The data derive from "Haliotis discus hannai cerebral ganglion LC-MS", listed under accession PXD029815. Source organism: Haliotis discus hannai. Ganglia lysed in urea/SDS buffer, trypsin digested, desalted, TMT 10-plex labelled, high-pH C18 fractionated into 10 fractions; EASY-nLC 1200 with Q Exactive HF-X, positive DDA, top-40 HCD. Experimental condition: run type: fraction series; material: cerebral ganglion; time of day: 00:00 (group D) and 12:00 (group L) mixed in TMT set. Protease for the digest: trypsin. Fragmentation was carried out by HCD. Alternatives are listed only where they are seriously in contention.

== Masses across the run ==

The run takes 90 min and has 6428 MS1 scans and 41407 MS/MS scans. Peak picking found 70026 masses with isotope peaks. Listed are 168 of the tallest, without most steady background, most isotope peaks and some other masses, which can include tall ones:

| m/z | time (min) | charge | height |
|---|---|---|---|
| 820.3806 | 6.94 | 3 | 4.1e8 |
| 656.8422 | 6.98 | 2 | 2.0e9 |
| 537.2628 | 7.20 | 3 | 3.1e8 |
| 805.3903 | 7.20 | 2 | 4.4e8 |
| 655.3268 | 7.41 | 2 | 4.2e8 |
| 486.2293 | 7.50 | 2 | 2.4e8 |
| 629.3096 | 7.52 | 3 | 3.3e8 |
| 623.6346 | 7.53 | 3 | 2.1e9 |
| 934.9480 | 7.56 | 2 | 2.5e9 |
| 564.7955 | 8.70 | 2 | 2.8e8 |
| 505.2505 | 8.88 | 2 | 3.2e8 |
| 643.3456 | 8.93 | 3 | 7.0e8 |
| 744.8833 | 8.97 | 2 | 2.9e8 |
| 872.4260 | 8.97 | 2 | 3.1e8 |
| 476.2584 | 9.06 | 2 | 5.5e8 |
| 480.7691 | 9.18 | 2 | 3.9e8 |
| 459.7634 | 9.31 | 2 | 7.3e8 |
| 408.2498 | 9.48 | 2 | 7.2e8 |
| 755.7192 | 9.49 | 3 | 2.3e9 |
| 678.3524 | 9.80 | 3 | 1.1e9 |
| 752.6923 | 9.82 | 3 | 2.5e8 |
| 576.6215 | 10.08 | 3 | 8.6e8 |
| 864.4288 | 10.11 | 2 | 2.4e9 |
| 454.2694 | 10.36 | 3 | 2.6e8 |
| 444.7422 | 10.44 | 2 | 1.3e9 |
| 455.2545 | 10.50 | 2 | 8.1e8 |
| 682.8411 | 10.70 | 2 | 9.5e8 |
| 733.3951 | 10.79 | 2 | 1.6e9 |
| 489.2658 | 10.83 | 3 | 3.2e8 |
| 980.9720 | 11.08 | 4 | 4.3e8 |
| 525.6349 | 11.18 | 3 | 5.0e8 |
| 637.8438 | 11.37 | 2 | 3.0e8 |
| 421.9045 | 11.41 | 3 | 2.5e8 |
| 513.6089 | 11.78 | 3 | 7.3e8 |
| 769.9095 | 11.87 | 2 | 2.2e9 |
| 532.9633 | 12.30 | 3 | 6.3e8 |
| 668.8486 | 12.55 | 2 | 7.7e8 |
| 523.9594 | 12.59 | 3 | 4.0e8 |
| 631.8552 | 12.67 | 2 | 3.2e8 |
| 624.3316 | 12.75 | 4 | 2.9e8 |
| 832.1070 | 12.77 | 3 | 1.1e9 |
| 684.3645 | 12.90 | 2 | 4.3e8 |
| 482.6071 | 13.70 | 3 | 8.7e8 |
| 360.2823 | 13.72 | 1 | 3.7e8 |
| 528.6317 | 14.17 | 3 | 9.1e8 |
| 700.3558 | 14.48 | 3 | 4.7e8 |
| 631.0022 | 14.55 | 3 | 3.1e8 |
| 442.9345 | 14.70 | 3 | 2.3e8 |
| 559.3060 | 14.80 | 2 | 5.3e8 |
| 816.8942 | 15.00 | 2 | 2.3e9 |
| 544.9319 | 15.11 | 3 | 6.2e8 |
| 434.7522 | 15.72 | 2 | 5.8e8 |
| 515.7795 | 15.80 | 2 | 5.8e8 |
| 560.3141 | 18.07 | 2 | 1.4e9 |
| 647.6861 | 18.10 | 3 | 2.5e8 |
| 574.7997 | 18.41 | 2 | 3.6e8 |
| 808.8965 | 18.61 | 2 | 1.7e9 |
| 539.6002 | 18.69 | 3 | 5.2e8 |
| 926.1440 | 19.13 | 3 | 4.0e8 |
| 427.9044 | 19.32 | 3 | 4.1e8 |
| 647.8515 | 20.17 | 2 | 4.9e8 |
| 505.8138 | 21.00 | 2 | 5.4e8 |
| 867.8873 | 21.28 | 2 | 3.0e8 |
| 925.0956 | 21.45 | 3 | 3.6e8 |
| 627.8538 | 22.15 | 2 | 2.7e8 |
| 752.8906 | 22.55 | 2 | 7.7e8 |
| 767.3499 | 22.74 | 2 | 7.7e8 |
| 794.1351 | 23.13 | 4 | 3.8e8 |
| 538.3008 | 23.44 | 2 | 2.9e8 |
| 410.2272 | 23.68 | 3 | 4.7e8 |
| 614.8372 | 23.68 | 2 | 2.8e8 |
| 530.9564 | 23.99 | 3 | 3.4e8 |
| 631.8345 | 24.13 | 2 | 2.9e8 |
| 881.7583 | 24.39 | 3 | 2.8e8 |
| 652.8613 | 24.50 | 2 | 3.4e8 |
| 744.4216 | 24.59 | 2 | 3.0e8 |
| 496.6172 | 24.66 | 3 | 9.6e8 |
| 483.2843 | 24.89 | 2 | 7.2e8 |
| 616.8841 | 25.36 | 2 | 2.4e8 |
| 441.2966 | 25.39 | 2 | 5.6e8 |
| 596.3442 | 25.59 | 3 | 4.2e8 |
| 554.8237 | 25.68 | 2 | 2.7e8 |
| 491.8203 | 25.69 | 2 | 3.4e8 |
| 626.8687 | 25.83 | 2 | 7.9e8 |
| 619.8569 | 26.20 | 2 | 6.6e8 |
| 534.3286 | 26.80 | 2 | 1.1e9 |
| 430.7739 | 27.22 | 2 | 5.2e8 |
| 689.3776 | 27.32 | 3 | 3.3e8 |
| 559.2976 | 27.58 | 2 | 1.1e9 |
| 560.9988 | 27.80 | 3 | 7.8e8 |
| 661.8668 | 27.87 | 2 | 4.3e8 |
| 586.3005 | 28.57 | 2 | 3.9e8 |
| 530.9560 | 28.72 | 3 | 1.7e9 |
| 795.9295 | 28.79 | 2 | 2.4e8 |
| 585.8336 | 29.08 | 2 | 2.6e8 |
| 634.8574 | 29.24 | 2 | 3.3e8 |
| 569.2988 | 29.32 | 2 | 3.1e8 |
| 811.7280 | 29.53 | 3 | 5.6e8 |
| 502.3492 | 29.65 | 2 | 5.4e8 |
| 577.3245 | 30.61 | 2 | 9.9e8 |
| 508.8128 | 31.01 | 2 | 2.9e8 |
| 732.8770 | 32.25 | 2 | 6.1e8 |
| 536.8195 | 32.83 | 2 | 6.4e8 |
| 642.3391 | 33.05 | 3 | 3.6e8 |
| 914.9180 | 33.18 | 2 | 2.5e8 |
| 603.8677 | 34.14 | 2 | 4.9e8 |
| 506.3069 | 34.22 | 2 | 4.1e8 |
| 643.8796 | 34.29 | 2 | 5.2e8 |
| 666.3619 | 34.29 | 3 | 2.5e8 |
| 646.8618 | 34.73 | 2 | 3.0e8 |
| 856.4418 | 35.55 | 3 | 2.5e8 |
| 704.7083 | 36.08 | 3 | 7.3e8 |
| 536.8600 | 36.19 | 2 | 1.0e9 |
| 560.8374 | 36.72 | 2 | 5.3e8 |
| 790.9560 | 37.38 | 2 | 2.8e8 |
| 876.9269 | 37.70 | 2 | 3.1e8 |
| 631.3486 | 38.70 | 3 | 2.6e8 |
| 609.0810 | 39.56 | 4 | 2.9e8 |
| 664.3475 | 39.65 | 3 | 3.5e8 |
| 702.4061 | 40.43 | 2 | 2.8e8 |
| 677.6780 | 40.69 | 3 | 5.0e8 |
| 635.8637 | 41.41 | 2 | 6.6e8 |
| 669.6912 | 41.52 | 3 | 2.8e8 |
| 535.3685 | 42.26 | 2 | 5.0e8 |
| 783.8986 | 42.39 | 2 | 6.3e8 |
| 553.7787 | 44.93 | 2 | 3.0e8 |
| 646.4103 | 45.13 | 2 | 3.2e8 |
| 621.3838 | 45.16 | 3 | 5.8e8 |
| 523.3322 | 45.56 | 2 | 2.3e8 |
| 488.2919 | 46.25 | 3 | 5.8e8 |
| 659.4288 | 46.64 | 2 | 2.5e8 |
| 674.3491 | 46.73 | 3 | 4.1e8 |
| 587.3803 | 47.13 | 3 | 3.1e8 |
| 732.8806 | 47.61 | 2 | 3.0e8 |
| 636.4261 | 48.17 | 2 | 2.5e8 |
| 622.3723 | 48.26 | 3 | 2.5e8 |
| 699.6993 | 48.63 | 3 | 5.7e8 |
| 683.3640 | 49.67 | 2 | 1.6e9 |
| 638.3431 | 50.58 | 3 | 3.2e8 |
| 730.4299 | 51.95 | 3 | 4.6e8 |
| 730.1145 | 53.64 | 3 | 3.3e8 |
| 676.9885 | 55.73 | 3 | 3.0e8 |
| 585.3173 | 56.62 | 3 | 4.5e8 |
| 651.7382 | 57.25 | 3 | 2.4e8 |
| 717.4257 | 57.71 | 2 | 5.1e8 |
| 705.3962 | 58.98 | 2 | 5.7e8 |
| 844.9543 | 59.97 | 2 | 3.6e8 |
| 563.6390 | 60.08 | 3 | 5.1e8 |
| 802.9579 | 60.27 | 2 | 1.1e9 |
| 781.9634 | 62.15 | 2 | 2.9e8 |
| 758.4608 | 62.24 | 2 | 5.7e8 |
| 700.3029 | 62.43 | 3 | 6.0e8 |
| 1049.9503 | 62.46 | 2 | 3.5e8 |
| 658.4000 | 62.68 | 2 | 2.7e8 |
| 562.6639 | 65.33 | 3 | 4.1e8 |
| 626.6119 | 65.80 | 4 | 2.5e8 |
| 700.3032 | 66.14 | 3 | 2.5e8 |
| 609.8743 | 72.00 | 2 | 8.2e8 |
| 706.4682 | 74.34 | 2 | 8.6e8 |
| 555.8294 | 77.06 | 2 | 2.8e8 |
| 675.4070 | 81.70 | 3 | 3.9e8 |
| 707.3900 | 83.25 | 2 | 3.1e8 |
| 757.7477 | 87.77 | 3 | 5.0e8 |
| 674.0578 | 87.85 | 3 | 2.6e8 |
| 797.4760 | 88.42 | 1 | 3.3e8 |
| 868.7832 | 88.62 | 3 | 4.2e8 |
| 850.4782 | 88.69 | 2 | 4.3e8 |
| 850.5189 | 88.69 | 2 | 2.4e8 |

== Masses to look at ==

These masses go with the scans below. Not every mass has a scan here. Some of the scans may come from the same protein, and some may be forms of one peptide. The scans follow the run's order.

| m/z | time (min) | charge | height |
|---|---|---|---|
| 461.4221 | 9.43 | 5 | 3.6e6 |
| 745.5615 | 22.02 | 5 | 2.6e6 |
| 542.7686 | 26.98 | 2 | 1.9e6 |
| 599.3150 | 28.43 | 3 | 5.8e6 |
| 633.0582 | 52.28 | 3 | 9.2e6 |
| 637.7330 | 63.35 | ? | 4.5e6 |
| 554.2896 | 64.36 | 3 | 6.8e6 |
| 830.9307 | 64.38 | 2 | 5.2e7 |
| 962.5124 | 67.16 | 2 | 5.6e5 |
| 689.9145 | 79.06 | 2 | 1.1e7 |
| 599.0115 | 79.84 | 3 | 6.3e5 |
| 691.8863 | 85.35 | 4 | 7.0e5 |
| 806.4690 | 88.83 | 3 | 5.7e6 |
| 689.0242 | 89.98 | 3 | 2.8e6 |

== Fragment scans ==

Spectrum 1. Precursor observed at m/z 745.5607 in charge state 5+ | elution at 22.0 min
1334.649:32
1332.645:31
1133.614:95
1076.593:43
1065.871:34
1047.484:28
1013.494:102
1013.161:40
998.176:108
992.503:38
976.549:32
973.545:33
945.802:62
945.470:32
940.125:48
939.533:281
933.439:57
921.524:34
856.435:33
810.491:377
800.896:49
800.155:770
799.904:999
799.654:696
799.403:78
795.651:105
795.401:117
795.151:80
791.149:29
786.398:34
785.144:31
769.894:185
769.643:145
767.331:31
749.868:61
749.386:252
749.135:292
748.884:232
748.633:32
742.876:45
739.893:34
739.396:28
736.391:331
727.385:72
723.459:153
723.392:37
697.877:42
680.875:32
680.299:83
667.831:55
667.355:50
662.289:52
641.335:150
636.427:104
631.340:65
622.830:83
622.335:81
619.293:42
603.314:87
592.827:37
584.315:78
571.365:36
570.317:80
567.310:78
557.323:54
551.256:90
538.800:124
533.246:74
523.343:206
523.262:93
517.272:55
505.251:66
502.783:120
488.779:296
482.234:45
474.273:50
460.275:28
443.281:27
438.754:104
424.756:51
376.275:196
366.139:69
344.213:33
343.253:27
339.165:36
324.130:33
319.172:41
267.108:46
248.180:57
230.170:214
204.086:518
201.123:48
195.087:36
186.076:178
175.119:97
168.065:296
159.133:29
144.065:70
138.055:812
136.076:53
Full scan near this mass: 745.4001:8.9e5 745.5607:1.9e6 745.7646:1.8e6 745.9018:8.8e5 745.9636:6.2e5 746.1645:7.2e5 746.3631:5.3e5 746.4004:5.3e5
Top hit: (tmt)-K(tmt)C(cam)EAGYN(HexNAc2Hex2)ITYENDK(tmt)HYGSR at M+1 - 90%
Fragment matches: y1 at 175.119, y3 at 319.172, y4 at 482.234, y5 at 619.293, y6 at 976.549, y6(2+) at 488.779, y8(2+) at 603.314, y9(2+) at 667.831, y12(2+) at 856.435, b3(2+) at 438.754, b4(2+) at 474.273, b5(2+) at 502.783, b6(2+) at 584.315, b7(2+) at 641.335, b8(2+) at 697.877, b9-18(2+) at 739.396, b9-17(2+) at 739.893, ox HexNAc fragment at 138.055, ox HexNAc fragment at 144.065, ox HexNAc-2H2O at 168.065, ox HexNAc-H2O at 186.076, ox HexNAc at 204.086, ox HexHexNAc at 366.139, Y0(4+) at 748.884, Y1(4+) at 799.654, Y0(3+) at 998.176, Y1(3+) at 1065.871, imm. Y at 136.076, tag ion at 230.170, Y0(4+) isotope at 749.135, Y0(4+) 2nd isotope at 749.386, Y1(4+) isotope at 799.904, Y1(4+) 2nd isotope at 800.155

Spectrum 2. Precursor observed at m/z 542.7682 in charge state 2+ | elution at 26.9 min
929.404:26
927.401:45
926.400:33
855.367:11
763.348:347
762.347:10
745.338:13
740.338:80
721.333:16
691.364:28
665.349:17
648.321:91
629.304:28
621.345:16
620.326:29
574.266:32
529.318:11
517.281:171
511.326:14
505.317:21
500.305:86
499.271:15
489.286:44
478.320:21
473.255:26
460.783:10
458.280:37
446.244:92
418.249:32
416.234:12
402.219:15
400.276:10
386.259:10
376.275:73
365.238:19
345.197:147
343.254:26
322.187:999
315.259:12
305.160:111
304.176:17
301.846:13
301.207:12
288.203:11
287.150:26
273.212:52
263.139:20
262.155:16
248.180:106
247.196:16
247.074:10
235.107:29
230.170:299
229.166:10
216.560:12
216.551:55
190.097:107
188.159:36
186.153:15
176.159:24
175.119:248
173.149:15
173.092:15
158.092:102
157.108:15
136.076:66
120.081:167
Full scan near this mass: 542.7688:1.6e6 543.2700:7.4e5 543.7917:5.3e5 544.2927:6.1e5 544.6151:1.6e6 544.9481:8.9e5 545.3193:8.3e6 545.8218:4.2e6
Top hit: (tmt)-DTAMDFR - 99%
Fragment matches: y1 at 175.119, y2 at 322.187, y6 at 740.338, b1 at 345.197, b2 at 446.244, b3 at 517.281, b4 at 648.321, b5 at 763.348, y1-18 at 157.108, y1-17 at 158.092, y2-18 at 304.176, y2-17 at 305.160, b3-18 at 499.271, b5-18 at 745.338, a2 at 418.249, a3 at 489.286, a4 at 620.326, internal TA at 173.092, internal MD at 247.074, imm. F at 120.081, tag ion at 230.170

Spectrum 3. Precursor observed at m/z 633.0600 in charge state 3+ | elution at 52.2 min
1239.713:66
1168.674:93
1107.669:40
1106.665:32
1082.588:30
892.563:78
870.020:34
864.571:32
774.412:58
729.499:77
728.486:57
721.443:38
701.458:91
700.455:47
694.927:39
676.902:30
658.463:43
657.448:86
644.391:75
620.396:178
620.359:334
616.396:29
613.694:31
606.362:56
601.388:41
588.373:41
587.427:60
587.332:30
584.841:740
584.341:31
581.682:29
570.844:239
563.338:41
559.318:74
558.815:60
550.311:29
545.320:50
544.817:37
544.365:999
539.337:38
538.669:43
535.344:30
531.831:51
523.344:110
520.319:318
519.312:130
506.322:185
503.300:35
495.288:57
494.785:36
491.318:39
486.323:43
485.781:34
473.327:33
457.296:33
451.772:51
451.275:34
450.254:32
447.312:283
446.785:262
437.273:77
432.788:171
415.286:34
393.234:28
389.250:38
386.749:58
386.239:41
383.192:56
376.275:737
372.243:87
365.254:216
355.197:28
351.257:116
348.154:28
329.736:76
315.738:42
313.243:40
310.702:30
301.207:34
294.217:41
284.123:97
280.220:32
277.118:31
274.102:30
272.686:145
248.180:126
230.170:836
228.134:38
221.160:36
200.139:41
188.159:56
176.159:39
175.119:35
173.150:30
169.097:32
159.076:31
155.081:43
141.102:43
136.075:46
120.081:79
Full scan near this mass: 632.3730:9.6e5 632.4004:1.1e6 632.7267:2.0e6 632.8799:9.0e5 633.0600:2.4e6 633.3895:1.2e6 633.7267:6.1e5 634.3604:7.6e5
Top hit: (tmt)-K(tmt)AAYFEALPAK(tmt) at M+1 - 99%
Fragment matches: y1 at 376.275, y2 at 447.312, y3 at 544.365, y3(2+) at 272.686, y4 at 657.448, y5 at 728.486, b1 at 587.427, b1(2+) at 294.217, b2 at 658.463, b2(2+) at 329.736, b3 at 729.499, b3(2+) at 365.254, b4 at 892.563, b4(2+) at 446.785, b5(2+) at 520.319, b6 at 1168.674, b6(2+) at 584.841, b7 at 1239.713, b7(2+) at 620.359, b8(2+) at 676.902, a4 at 864.571, internal PA-28 at 141.102, internal PA at 169.097, internal FE at 277.118, internal FEA at 348.154, imm. F at 120.081, imm. Y at 136.075, tag ion at 230.170

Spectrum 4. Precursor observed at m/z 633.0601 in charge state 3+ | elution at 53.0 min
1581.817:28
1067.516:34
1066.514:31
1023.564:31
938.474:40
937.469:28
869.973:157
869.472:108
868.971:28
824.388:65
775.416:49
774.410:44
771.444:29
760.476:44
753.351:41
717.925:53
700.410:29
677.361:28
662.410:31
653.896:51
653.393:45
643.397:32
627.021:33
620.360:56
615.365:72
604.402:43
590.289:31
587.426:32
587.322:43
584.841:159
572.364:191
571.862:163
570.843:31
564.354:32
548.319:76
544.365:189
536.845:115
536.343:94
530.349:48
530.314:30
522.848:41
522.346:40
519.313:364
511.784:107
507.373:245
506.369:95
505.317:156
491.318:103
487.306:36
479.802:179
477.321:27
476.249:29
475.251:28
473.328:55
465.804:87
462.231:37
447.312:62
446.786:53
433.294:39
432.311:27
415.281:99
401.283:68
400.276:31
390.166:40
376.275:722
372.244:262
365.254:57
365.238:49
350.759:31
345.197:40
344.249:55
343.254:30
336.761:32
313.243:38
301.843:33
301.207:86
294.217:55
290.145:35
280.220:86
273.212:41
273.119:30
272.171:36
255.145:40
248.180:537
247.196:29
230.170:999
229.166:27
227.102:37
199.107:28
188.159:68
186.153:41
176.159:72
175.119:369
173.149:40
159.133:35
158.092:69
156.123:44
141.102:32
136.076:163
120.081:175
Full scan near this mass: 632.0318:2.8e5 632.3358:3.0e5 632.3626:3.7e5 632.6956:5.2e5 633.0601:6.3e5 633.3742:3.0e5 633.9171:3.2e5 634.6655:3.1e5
Top hit: (tmt)-K(tmt)AAYFEALPAK(tmt) at M+1 - 99%
Fragment matches: y1 at 376.275, y2 at 447.312, y3 at 544.365, b1 at 587.426, b1(2+) at 294.217, b3(2+) at 365.254, b4(2+) at 446.786, b6(2+) at 584.841, b7(2+) at 620.360, imm. F at 120.081, imm. Y at 136.076, tag ion at 230.170

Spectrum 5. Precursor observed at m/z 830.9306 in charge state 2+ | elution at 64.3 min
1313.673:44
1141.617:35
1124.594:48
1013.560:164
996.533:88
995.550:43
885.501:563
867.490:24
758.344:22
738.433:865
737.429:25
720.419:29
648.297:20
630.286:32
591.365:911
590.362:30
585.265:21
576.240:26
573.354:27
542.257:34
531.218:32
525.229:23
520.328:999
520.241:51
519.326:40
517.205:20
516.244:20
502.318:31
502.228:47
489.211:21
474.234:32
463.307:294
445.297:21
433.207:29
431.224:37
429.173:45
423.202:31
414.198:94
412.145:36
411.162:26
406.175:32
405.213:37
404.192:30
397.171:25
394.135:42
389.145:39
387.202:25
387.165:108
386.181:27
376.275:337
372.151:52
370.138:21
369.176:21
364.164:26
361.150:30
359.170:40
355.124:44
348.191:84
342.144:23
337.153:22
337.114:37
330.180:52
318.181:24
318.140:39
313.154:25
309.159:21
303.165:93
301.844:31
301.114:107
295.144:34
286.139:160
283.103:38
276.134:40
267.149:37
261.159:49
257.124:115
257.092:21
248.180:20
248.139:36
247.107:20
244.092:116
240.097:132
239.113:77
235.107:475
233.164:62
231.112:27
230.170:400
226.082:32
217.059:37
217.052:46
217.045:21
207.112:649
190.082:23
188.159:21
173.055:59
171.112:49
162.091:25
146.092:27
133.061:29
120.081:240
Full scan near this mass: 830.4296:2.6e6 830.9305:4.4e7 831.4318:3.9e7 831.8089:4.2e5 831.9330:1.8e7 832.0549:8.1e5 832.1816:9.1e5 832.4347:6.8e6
Top hit: SFLGDQQFFAGSK(tmt) - 99%
Fragment matches: y1 at 376.275, y2 at 463.307, y3 at 520.328, y4 at 591.365, y5 at 738.433, y6 at 885.501, y7 at 1013.560, y8 at 1141.617, y10 at 1313.673, b2 at 235.107, b3 at 348.191, b4 at 405.213, b5 at 520.241, b6 at 648.297, y2-18 at 445.297, y3-18 at 502.318, y4-18 at 573.354, y5-18 at 720.419, y6-18 at 867.490, y7-18 at 995.550, y7-17 at 996.533, y8-17 at 1124.594, b3-18 at 330.180, b4-18 at 387.202, b5-18 at 502.228, b6-18 at 630.286, b7-18 at 758.344, a2 at 207.112, internal LG at 171.112, internal GD at 173.055, internal FL-28 at 233.164, internal DQ at 244.092, internal QF-28 at 248.139, internal QQ at 257.124, internal FL at 261.159, internal FF-28 at 267.149, internal QF at 276.134, internal LGD at 286.139, internal FF at 295.144, internal GDQ at 301.114, internal FLG at 318.181, internal DQQ at 372.151, internal QQF at 404.192, internal LGDQ at 414.198, internal QFF at 423.202, internal GDQQ at 429.173, internal FLGD at 433.207, imm. F at 120.081, tag ion at 230.170

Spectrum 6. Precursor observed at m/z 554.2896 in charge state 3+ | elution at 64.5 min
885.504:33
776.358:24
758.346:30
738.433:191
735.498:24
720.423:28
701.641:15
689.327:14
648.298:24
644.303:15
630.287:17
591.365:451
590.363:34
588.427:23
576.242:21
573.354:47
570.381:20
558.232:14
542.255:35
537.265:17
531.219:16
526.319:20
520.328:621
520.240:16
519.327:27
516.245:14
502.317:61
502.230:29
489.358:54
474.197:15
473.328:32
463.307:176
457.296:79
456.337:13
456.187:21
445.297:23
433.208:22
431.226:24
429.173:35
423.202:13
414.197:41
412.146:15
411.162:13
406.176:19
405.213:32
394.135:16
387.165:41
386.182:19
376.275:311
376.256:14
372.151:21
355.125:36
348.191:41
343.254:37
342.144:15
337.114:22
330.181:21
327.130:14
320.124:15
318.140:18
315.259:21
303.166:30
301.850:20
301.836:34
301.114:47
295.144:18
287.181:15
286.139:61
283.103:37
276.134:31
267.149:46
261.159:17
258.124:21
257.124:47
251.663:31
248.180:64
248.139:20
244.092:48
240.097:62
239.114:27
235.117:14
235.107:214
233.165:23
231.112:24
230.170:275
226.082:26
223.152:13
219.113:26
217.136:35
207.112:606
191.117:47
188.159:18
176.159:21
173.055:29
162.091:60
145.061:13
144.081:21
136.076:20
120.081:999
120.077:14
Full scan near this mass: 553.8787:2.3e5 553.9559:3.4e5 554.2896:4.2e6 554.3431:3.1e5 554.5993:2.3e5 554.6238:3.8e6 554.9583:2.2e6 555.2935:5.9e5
Same neutral mass as scan 5, at another charge and at about the same time. Recurring here: scan 5's b5, b6, y1, y2, y3, y4, y5 and y6.
Top hit: SFLGDQQFFAGSK(tmt) - 99%
Fragment matches: y1 at 376.275, y2 at 463.307, y3 at 520.328, y4 at 591.365, y5 at 738.433, y6 at 885.504, b2 at 235.107, b3 at 348.191, b4 at 405.213, b5 at 520.240, b6 at 648.298, b7 at 776.358, y2-18 at 445.297, y2-18(2+) at 223.152, y3-18 at 502.317, y3-18(2+) at 251.663, y4-18 at 573.354, y4-18(2+) at 287.181, y5-18 at 720.423, b3-18 at 330.181, b5-18 at 502.230, b6-18 at 630.287, b7-18 at 758.346, a2 at 207.112, internal GS at 145.061, internal GD at 173.055, internal FA-28 at 191.117, internal FA at 219.113, internal FL-28 at 233.165, internal DQ at 244.092, internal QF-28 at 248.139, internal QQ at 257.124, internal FL at 261.159, internal FF-28 at 267.149, internal QF at 276.134, internal LGD at 286.139, internal FF at 295.144, internal GDQ at 301.114, internal DQQ at 372.151, internal LGDQ at 414.197, internal QFF at 423.202, internal GDQQ at 429.173, internal FLGD at 433.208, imm. F at 120.081, tag ion at 230.170

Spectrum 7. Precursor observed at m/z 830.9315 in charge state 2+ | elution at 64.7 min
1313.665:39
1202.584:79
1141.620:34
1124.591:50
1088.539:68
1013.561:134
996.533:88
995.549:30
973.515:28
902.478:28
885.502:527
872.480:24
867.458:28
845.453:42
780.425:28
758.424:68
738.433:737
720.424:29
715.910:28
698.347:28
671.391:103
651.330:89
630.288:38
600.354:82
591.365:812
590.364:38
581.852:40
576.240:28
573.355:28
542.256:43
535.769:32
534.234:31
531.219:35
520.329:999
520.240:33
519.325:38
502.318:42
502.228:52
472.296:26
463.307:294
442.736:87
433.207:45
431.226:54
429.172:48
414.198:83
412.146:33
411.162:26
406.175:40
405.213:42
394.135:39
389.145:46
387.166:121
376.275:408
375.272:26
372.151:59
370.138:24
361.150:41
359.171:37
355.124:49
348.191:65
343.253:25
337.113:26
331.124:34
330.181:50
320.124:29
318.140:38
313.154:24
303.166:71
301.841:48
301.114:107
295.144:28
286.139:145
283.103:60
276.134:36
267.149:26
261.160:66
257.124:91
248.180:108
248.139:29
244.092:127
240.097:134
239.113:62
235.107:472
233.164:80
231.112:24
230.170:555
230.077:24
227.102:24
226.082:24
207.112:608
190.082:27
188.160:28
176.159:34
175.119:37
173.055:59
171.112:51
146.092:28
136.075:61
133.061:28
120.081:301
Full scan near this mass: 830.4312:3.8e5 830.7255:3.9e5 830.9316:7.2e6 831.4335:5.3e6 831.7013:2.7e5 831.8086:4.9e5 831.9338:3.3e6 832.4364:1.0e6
Same neutral mass as scan 6, at another charge and at about the same time. Recurring here: that scan's b4, b5, y1, y2, y3, y4, y5 and y6.
Top hit: SFLGDQQFFAGSK(tmt) - 99%
Fragment matches: y1 at 376.275, y2 at 463.307, y3 at 520.329, y4 at 591.365, y5 at 738.433, y6 at 885.502, y7 at 1013.561, y8 at 1141.620, y10 at 1313.665, b2 at 235.107, b3 at 348.191, b4 at 405.213, b5 at 520.240, y3-18 at 502.318, y4-18 at 573.355, y5-18 at 720.424, y7-18 at 995.549, y7-17 at 996.533, y8-17 at 1124.591, b3-18 at 330.181, b5-18 at 502.228, b6-18 at 630.288, a2 at 207.112, internal LG at 171.112, internal GD at 173.055, internal FL-28 at 233.164, internal DQ at 244.092, internal QF-28 at 248.139, internal QQ at 257.124, internal FL at 261.160, internal FF-28 at 267.149, internal QF at 276.134, internal LGD at 286.139, internal FF at 295.144, internal GDQ at 301.114, internal DQQ at 372.151, internal LGDQ at 414.198, internal GDQQ at 429.172, internal FLGD at 433.207, imm. F at 120.081, tag ion at 230.170

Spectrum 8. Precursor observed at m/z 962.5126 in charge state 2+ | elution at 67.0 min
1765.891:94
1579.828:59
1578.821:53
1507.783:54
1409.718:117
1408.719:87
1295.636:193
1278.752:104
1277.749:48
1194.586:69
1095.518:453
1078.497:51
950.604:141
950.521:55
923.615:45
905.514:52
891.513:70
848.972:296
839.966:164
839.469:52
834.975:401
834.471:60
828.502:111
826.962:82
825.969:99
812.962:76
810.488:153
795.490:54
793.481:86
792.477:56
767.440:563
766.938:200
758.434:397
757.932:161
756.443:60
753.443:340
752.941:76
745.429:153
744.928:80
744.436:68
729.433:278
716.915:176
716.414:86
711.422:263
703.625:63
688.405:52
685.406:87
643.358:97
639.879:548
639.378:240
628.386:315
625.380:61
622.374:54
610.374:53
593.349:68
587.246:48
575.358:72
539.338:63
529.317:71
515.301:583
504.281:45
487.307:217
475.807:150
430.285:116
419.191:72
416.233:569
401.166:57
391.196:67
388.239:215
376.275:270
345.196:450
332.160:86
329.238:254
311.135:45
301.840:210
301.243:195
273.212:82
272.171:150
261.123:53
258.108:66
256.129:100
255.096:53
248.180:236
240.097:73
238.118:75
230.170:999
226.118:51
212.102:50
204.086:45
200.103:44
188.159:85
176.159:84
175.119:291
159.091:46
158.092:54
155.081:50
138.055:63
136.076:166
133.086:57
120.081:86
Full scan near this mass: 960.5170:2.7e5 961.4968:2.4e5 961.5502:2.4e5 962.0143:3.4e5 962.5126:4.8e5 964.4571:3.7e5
Top hit: (tmt)-DAVITVPAYFNQAER at M+1 - 99%
Fragment matches: y1 at 175.119, y9 at 1095.518, y10 at 1194.586, y11 at 1295.636, y12 at 1408.719, y13 at 1507.783, y14 at 1578.821, b1 at 345.196, b2 at 416.233, b3 at 515.301, b4 at 628.386, b5 at 729.433, b6 at 828.502, y1-17 at 158.092, y9-17 at 1078.497, b4-18 at 610.374, b5-18 at 711.422, b6-18 at 810.488, a2 at 388.239, a3 at 487.307, internal PAY at 332.160, imm. F at 120.081, imm. Y at 136.076, tag ion at 230.170, y12 isotope at 1409.718, y14 isotope at 1579.828

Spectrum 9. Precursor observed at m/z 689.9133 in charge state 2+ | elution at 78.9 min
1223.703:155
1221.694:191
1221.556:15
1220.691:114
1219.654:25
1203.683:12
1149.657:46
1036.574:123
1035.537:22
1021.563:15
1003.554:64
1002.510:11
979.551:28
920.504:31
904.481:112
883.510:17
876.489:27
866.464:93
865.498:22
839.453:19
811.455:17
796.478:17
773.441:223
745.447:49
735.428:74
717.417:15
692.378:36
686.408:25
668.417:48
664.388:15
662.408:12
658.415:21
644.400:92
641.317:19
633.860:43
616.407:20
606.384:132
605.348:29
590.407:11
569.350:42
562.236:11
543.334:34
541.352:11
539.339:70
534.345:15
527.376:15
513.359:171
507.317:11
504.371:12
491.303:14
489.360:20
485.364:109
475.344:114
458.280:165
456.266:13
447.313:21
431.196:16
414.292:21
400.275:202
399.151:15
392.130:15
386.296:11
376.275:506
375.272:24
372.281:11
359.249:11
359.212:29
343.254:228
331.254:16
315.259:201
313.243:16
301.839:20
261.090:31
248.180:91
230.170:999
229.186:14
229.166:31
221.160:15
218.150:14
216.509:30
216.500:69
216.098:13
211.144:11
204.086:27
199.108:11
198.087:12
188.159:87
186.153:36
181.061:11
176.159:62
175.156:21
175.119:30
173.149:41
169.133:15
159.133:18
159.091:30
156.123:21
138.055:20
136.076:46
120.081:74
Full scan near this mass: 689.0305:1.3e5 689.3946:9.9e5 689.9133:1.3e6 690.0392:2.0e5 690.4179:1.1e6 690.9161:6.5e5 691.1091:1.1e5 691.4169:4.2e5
Top hit: (tmt)-LGLMEMVK(tmt) - 99%
Fragment matches: y1 at 376.275, y2 at 475.344, y3 at 606.384, y4 at 735.428, y5 at 866.464, y6 at 979.551, y7 at 1036.574, b1 at 343.254, b2 at 400.275, b3 at 513.359, b4 at 644.400, b5 at 773.441, b6 at 904.481, b7 at 1003.554, y1-17 at 359.249, y4-18 at 717.417, y4-18(2+) at 359.212, a1 at 315.259, a2 at 372.281, a3 at 485.364, a4 at 616.407, a5 at 745.447, a6 at 876.489, internal ME at 261.090, internal MEM at 392.130, internal GLME at 431.196, tag ion at 230.170

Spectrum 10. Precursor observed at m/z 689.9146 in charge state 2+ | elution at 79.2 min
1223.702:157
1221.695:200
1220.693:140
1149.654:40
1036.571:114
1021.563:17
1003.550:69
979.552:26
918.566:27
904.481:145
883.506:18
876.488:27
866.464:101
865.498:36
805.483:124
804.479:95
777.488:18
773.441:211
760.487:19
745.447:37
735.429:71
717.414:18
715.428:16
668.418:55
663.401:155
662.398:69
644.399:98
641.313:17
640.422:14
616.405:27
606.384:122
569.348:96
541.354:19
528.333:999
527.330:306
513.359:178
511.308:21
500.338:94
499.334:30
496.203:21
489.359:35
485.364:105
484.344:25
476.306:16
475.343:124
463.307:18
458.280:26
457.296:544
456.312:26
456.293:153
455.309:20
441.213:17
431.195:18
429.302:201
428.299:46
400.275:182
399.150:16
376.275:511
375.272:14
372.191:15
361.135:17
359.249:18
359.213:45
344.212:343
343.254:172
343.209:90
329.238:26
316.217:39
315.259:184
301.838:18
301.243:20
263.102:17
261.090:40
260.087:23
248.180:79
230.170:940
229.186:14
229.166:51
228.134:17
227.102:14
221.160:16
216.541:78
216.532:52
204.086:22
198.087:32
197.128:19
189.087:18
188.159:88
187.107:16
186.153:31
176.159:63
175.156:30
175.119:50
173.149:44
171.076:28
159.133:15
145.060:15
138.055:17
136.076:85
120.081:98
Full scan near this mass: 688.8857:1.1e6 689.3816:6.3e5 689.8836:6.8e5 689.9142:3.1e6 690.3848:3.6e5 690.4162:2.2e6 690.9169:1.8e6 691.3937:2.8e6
The same precursor as scan 9 and at about the same time. Shared peaks include that scan's b7, y1, y2, y3, y4, y5, y6 and y7.
Top hit: (tmt)-LGLMEMVK(tmt) - 99%
Fragment matches: y1 at 376.275, y2 at 475.343, y3 at 606.384, y4 at 735.429, y5 at 866.464, y6 at 979.552, y7 at 1036.571, b1 at 343.254, b2 at 400.275, b3 at 513.359, b4 at 644.399, b5 at 773.441, b6 at 904.481, b7 at 1003.550, y1-17 at 359.249, y4-18 at 717.414, y4-18(2+) at 359.213, a1 at 315.259, a3 at 485.364, a4 at 616.405, a5 at 745.447, a6 at 876.488, internal GLME at 431.195, tag ion at 230.170

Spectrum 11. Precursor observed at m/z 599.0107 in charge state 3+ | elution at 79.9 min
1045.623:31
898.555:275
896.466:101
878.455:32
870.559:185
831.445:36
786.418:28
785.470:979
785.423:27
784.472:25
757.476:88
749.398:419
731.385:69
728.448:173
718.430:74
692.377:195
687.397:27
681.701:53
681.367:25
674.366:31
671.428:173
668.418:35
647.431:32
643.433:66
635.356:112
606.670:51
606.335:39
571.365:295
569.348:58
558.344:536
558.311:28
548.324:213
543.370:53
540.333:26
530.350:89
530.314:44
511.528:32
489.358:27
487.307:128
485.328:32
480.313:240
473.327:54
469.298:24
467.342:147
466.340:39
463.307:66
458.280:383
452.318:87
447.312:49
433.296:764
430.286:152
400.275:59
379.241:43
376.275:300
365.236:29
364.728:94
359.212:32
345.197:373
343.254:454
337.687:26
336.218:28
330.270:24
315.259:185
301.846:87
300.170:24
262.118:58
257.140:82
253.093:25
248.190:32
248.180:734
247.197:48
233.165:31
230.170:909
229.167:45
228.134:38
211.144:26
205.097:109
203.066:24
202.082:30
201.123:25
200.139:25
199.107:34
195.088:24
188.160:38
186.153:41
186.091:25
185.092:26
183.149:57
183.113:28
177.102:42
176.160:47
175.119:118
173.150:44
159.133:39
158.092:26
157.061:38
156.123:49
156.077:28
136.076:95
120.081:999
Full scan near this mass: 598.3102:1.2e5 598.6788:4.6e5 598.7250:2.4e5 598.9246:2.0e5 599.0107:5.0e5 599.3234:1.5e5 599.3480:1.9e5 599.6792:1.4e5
Top hit: (tmt)-IGSAIGGLFGGSDGK(tmt) at M+1 - 99%
Fragment matches: y1 at 376.275, y2 at 433.296, y3 at 548.324, y4 at 635.356, y5 at 692.377, y6 at 749.398, y7 at 896.466, b1 at 343.254, b2 at 400.275, b3 at 487.307, b4 at 558.344, b5 at 671.428, b6 at 728.448, b7 at 785.470, b8 at 898.555, b9 at 1045.623, y3-18 at 530.314, y5-18 at 674.366, y5-18(2+) at 337.687, y6-18 at 731.385, y7-18 at 878.455, b3-18 at 469.298, b4-18 at 540.333, a1 at 315.259, a4 at 530.350, a5 at 643.433, a7 at 757.476, a8 at 870.559, internal FG-28 at 177.102, internal GGS at 202.082, internal SD at 203.066, internal FG at 205.097, internal IGG at 228.134, internal FGG at 262.118, imm. F at 120.081, tag ion at 230.170

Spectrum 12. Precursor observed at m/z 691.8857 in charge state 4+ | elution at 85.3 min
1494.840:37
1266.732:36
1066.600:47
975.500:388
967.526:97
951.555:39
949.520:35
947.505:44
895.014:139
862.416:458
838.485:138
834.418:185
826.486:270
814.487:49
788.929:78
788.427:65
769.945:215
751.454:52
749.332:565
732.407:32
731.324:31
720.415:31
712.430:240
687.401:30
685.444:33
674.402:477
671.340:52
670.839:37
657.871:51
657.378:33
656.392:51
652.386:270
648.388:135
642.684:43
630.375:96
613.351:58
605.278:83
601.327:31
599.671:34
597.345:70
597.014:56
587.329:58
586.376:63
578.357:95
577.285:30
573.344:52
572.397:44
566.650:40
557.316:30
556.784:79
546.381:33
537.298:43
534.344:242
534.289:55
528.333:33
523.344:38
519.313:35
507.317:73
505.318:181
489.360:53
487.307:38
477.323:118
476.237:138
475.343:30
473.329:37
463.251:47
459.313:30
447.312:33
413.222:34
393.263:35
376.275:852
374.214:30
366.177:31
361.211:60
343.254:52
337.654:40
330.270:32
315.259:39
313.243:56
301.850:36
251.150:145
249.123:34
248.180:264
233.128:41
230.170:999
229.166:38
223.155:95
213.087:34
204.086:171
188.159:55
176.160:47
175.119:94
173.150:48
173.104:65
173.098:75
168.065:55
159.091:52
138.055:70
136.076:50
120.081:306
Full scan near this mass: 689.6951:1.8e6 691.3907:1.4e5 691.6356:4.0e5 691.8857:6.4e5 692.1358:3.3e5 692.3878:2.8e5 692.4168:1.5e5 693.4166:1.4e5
Top hit: (tmt)-MDESGILHLDK(tmt)VESVFEK(tmt) at M+1 - 99%
Fragment matches: y1 at 376.275, y2 at 505.318, y3 at 652.386, y4 at 751.454, y5 at 838.485, y6 at 967.526, y7 at 1066.600, y8(2+) at 712.430, y9(2+) at 769.945, y10(2+) at 826.486, y11(2+) at 895.014, y11(3+) at 597.014, y12(2+) at 951.555, y15(3+) at 720.415, b1 at 361.211, b2 at 476.237, b3 at 605.278, b5 at 749.332, b6 at 862.416, b7 at 975.500, b8(2+) at 556.784, b10(2+) at 670.839, b11(3+) at 566.650, b12(3+) at 599.671, b13(3+) at 642.684, y2-18 at 487.307, y6-18 at 949.520, b5-18 at 731.324, a3 at 577.285, a6 at 834.418, a7 at 947.505, internal LH-28 at 223.155, internal LH at 251.150, internal HLD at 366.177, internal LDK(tmt) at 586.376, internal LDK(tmt)V at 685.444, imm. F at 120.081, tag ion at 230.170, y11(3+) isotope at 597.345, b10(2+) isotope at 671.340

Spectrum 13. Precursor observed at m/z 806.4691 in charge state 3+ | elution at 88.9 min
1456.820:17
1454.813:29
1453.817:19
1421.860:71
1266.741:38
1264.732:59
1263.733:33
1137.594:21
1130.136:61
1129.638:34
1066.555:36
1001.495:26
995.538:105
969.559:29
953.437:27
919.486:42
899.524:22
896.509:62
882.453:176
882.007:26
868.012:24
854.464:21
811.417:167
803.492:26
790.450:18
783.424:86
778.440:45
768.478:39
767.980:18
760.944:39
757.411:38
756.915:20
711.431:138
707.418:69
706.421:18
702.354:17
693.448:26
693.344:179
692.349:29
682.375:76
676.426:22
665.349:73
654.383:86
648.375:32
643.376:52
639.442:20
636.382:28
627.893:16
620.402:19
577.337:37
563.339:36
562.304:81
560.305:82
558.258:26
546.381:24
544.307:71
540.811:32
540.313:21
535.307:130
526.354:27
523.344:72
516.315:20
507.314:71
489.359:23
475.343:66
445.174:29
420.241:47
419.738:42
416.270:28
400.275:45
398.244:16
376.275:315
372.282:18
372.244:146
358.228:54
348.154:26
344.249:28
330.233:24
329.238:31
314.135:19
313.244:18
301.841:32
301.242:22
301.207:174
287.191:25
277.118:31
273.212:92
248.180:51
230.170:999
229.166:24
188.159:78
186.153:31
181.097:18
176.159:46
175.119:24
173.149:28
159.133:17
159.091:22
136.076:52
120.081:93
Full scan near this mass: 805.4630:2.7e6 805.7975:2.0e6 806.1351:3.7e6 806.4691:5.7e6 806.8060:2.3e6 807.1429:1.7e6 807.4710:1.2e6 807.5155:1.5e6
Top hit: (tmt)-AAYFEALPAK(tmt)LEMFK(tmt) at M+1 - 99%
Fragment matches: y1 at 376.275, y2 at 523.344, y3 at 654.383, y4 at 783.424, y5 at 896.509, y8 at 1421.860, y8(2+) at 711.431, y9(2+) at 767.980, y10(2+) at 803.492, y11(2+) at 868.012, b1 at 301.207, b2 at 372.244, b3 at 535.307, b4 at 682.375, b5 at 811.417, b6 at 882.453, b7 at 995.538, b10(2+) at 760.944, b12(2+) at 882.007, a1 at 273.212, a2 at 344.249, a3 at 507.314, a6 at 854.464, internal FEA at 348.154, internal PAK(tmt) at 526.354, internal LPAK(tmt) at 639.442, internal PAK(tmt)LE at 768.478, internal PAK(tmt)LEM at 899.524, imm. F at 120.081, imm. Y at 136.076, tag ion at 230.170

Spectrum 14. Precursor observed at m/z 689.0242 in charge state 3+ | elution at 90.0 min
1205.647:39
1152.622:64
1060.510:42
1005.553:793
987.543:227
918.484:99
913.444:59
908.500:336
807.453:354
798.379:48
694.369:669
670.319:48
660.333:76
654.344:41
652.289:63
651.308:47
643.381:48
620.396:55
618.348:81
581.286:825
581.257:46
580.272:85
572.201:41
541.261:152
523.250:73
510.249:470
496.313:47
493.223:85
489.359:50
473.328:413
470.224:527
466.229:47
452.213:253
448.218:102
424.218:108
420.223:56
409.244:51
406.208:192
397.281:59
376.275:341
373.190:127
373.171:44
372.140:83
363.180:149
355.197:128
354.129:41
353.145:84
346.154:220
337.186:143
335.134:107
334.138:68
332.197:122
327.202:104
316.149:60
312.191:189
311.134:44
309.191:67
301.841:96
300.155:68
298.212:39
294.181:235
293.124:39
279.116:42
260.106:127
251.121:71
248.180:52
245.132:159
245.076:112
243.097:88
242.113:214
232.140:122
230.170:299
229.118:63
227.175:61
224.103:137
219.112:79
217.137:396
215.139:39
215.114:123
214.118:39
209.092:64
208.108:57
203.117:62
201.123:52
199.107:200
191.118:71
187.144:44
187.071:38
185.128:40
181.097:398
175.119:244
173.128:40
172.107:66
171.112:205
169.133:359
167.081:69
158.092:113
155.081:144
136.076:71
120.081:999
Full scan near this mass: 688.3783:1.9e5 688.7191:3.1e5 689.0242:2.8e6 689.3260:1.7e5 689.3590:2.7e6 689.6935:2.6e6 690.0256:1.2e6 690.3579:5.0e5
Top hit: IMQPGSLDAFPTLLAFMGR - 99%
Fragment matches: y1 at 175.119, y2 at 232.140, y3 at 363.180, y4 at 510.249, y5 at 581.286, y6 at 694.369, y7 at 807.453, y8 at 908.500, y9 at 1005.553, y10 at 1152.622, b2 at 245.132, b3 at 373.190, b9 at 913.444, b10 at 1060.510, y1-17 at 158.092, y2-17 at 215.114, y3-17 at 346.154, y4-17 at 493.223, y9-18 at 987.543, y11-18 at 1205.647, a2 at 217.137, internal PG at 155.081, internal PT-28 at 171.112, internal SL-28 at 173.128, internal PT-18 at 181.097, internal LA at 185.128, internal DA at 187.071, internal TL-28 at 187.144, internal AF-28 at 191.118, internal PT at 199.107, internal SL at 201.123, internal TL at 215.139, internal AF at 219.112, internal PGS-18 at 224.103, internal LL at 227.175, internal LD at 229.118, internal PGS at 242.113, internal FM-28 at 251.121, internal MQ at 260.106, internal FM at 279.116, internal PTL-18 at 294.181, internal LLA at 298.212, internal LDA at 300.155, internal PTL at 312.191, internal SLD at 316.149, internal LAF at 332.197, internal DAF at 334.138, internal PGSL at 355.197, internal GSLD at 373.171, internal PGSLD at 470.224, internal PTLLA at 496.313, internal PGSLDA at 541.261, internal PTLLAF at 643.381, imm. F at 120.081

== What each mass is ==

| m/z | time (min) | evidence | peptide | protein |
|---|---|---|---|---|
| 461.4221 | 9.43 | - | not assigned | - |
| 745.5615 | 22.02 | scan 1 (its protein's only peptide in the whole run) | (tmt)-K(tmt)C(cam)EAGYN(HexNAc2Hex2)ITYENDK(tmt)HYGSR at M+1 | Cathepsin B-like cysteine proteinase (R4JJT1) (rests on one peptide) |
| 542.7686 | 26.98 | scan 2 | (tmt)-DTAMDFR | glutathione transferase (B3VDE4) |
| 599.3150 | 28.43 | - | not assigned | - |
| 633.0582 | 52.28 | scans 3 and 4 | (tmt)-K(tmt)AAYFEALPAK(tmt) at M+1 | glutathione transferase (B3VDE4) |
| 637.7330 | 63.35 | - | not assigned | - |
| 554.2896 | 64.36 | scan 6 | SFLGDQQFFAGSK(tmt) | glutathione transferase (B3VDE4) |
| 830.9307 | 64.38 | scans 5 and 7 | SFLGDQQFFAGSK(tmt) | glutathione transferase (B3VDE4) |
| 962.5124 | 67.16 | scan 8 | (tmt)-DAVITVPAYFNQAER at M+1 | HYOU1 |
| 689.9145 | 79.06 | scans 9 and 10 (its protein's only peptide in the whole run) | (tmt)-LGLMEMVK(tmt) | Gpdc2 (rests on one peptide) |
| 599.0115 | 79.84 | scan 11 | (tmt)-IGSAIGGLFGGSDGK(tmt) at M+1 | HYOU1 |
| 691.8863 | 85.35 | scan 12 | (tmt)-MDESGILHLDK(tmt)VESVFEK(tmt) at M+1 | HYOU1 |
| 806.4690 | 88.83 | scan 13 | (tmt)-AAYFEALPAK(tmt)LEMFK(tmt) at M+1 | glutathione transferase (B3VDE4) |
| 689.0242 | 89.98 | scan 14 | IMQPGSLDAFPTLLAFMGR | glutathione transferase (B3VDE4) |

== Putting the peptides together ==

- Scans 2, 3, 4, 5, 6, 7, 13 and 14: 5 peptides of glutathione transferase (B3VDE4, Haliotis discus). These scans cover residues 101-107, 123-151 and 168-186 of its 215 residues.
- Scans 8, 11 and 12: 3 peptides of Hypoxia up-regulated protein 1 (HYOU1, A0A2Z4EHN1, Haliotis discus). These scans cover residues 161-175, 537-554 and 570-584 of its 1062 residues.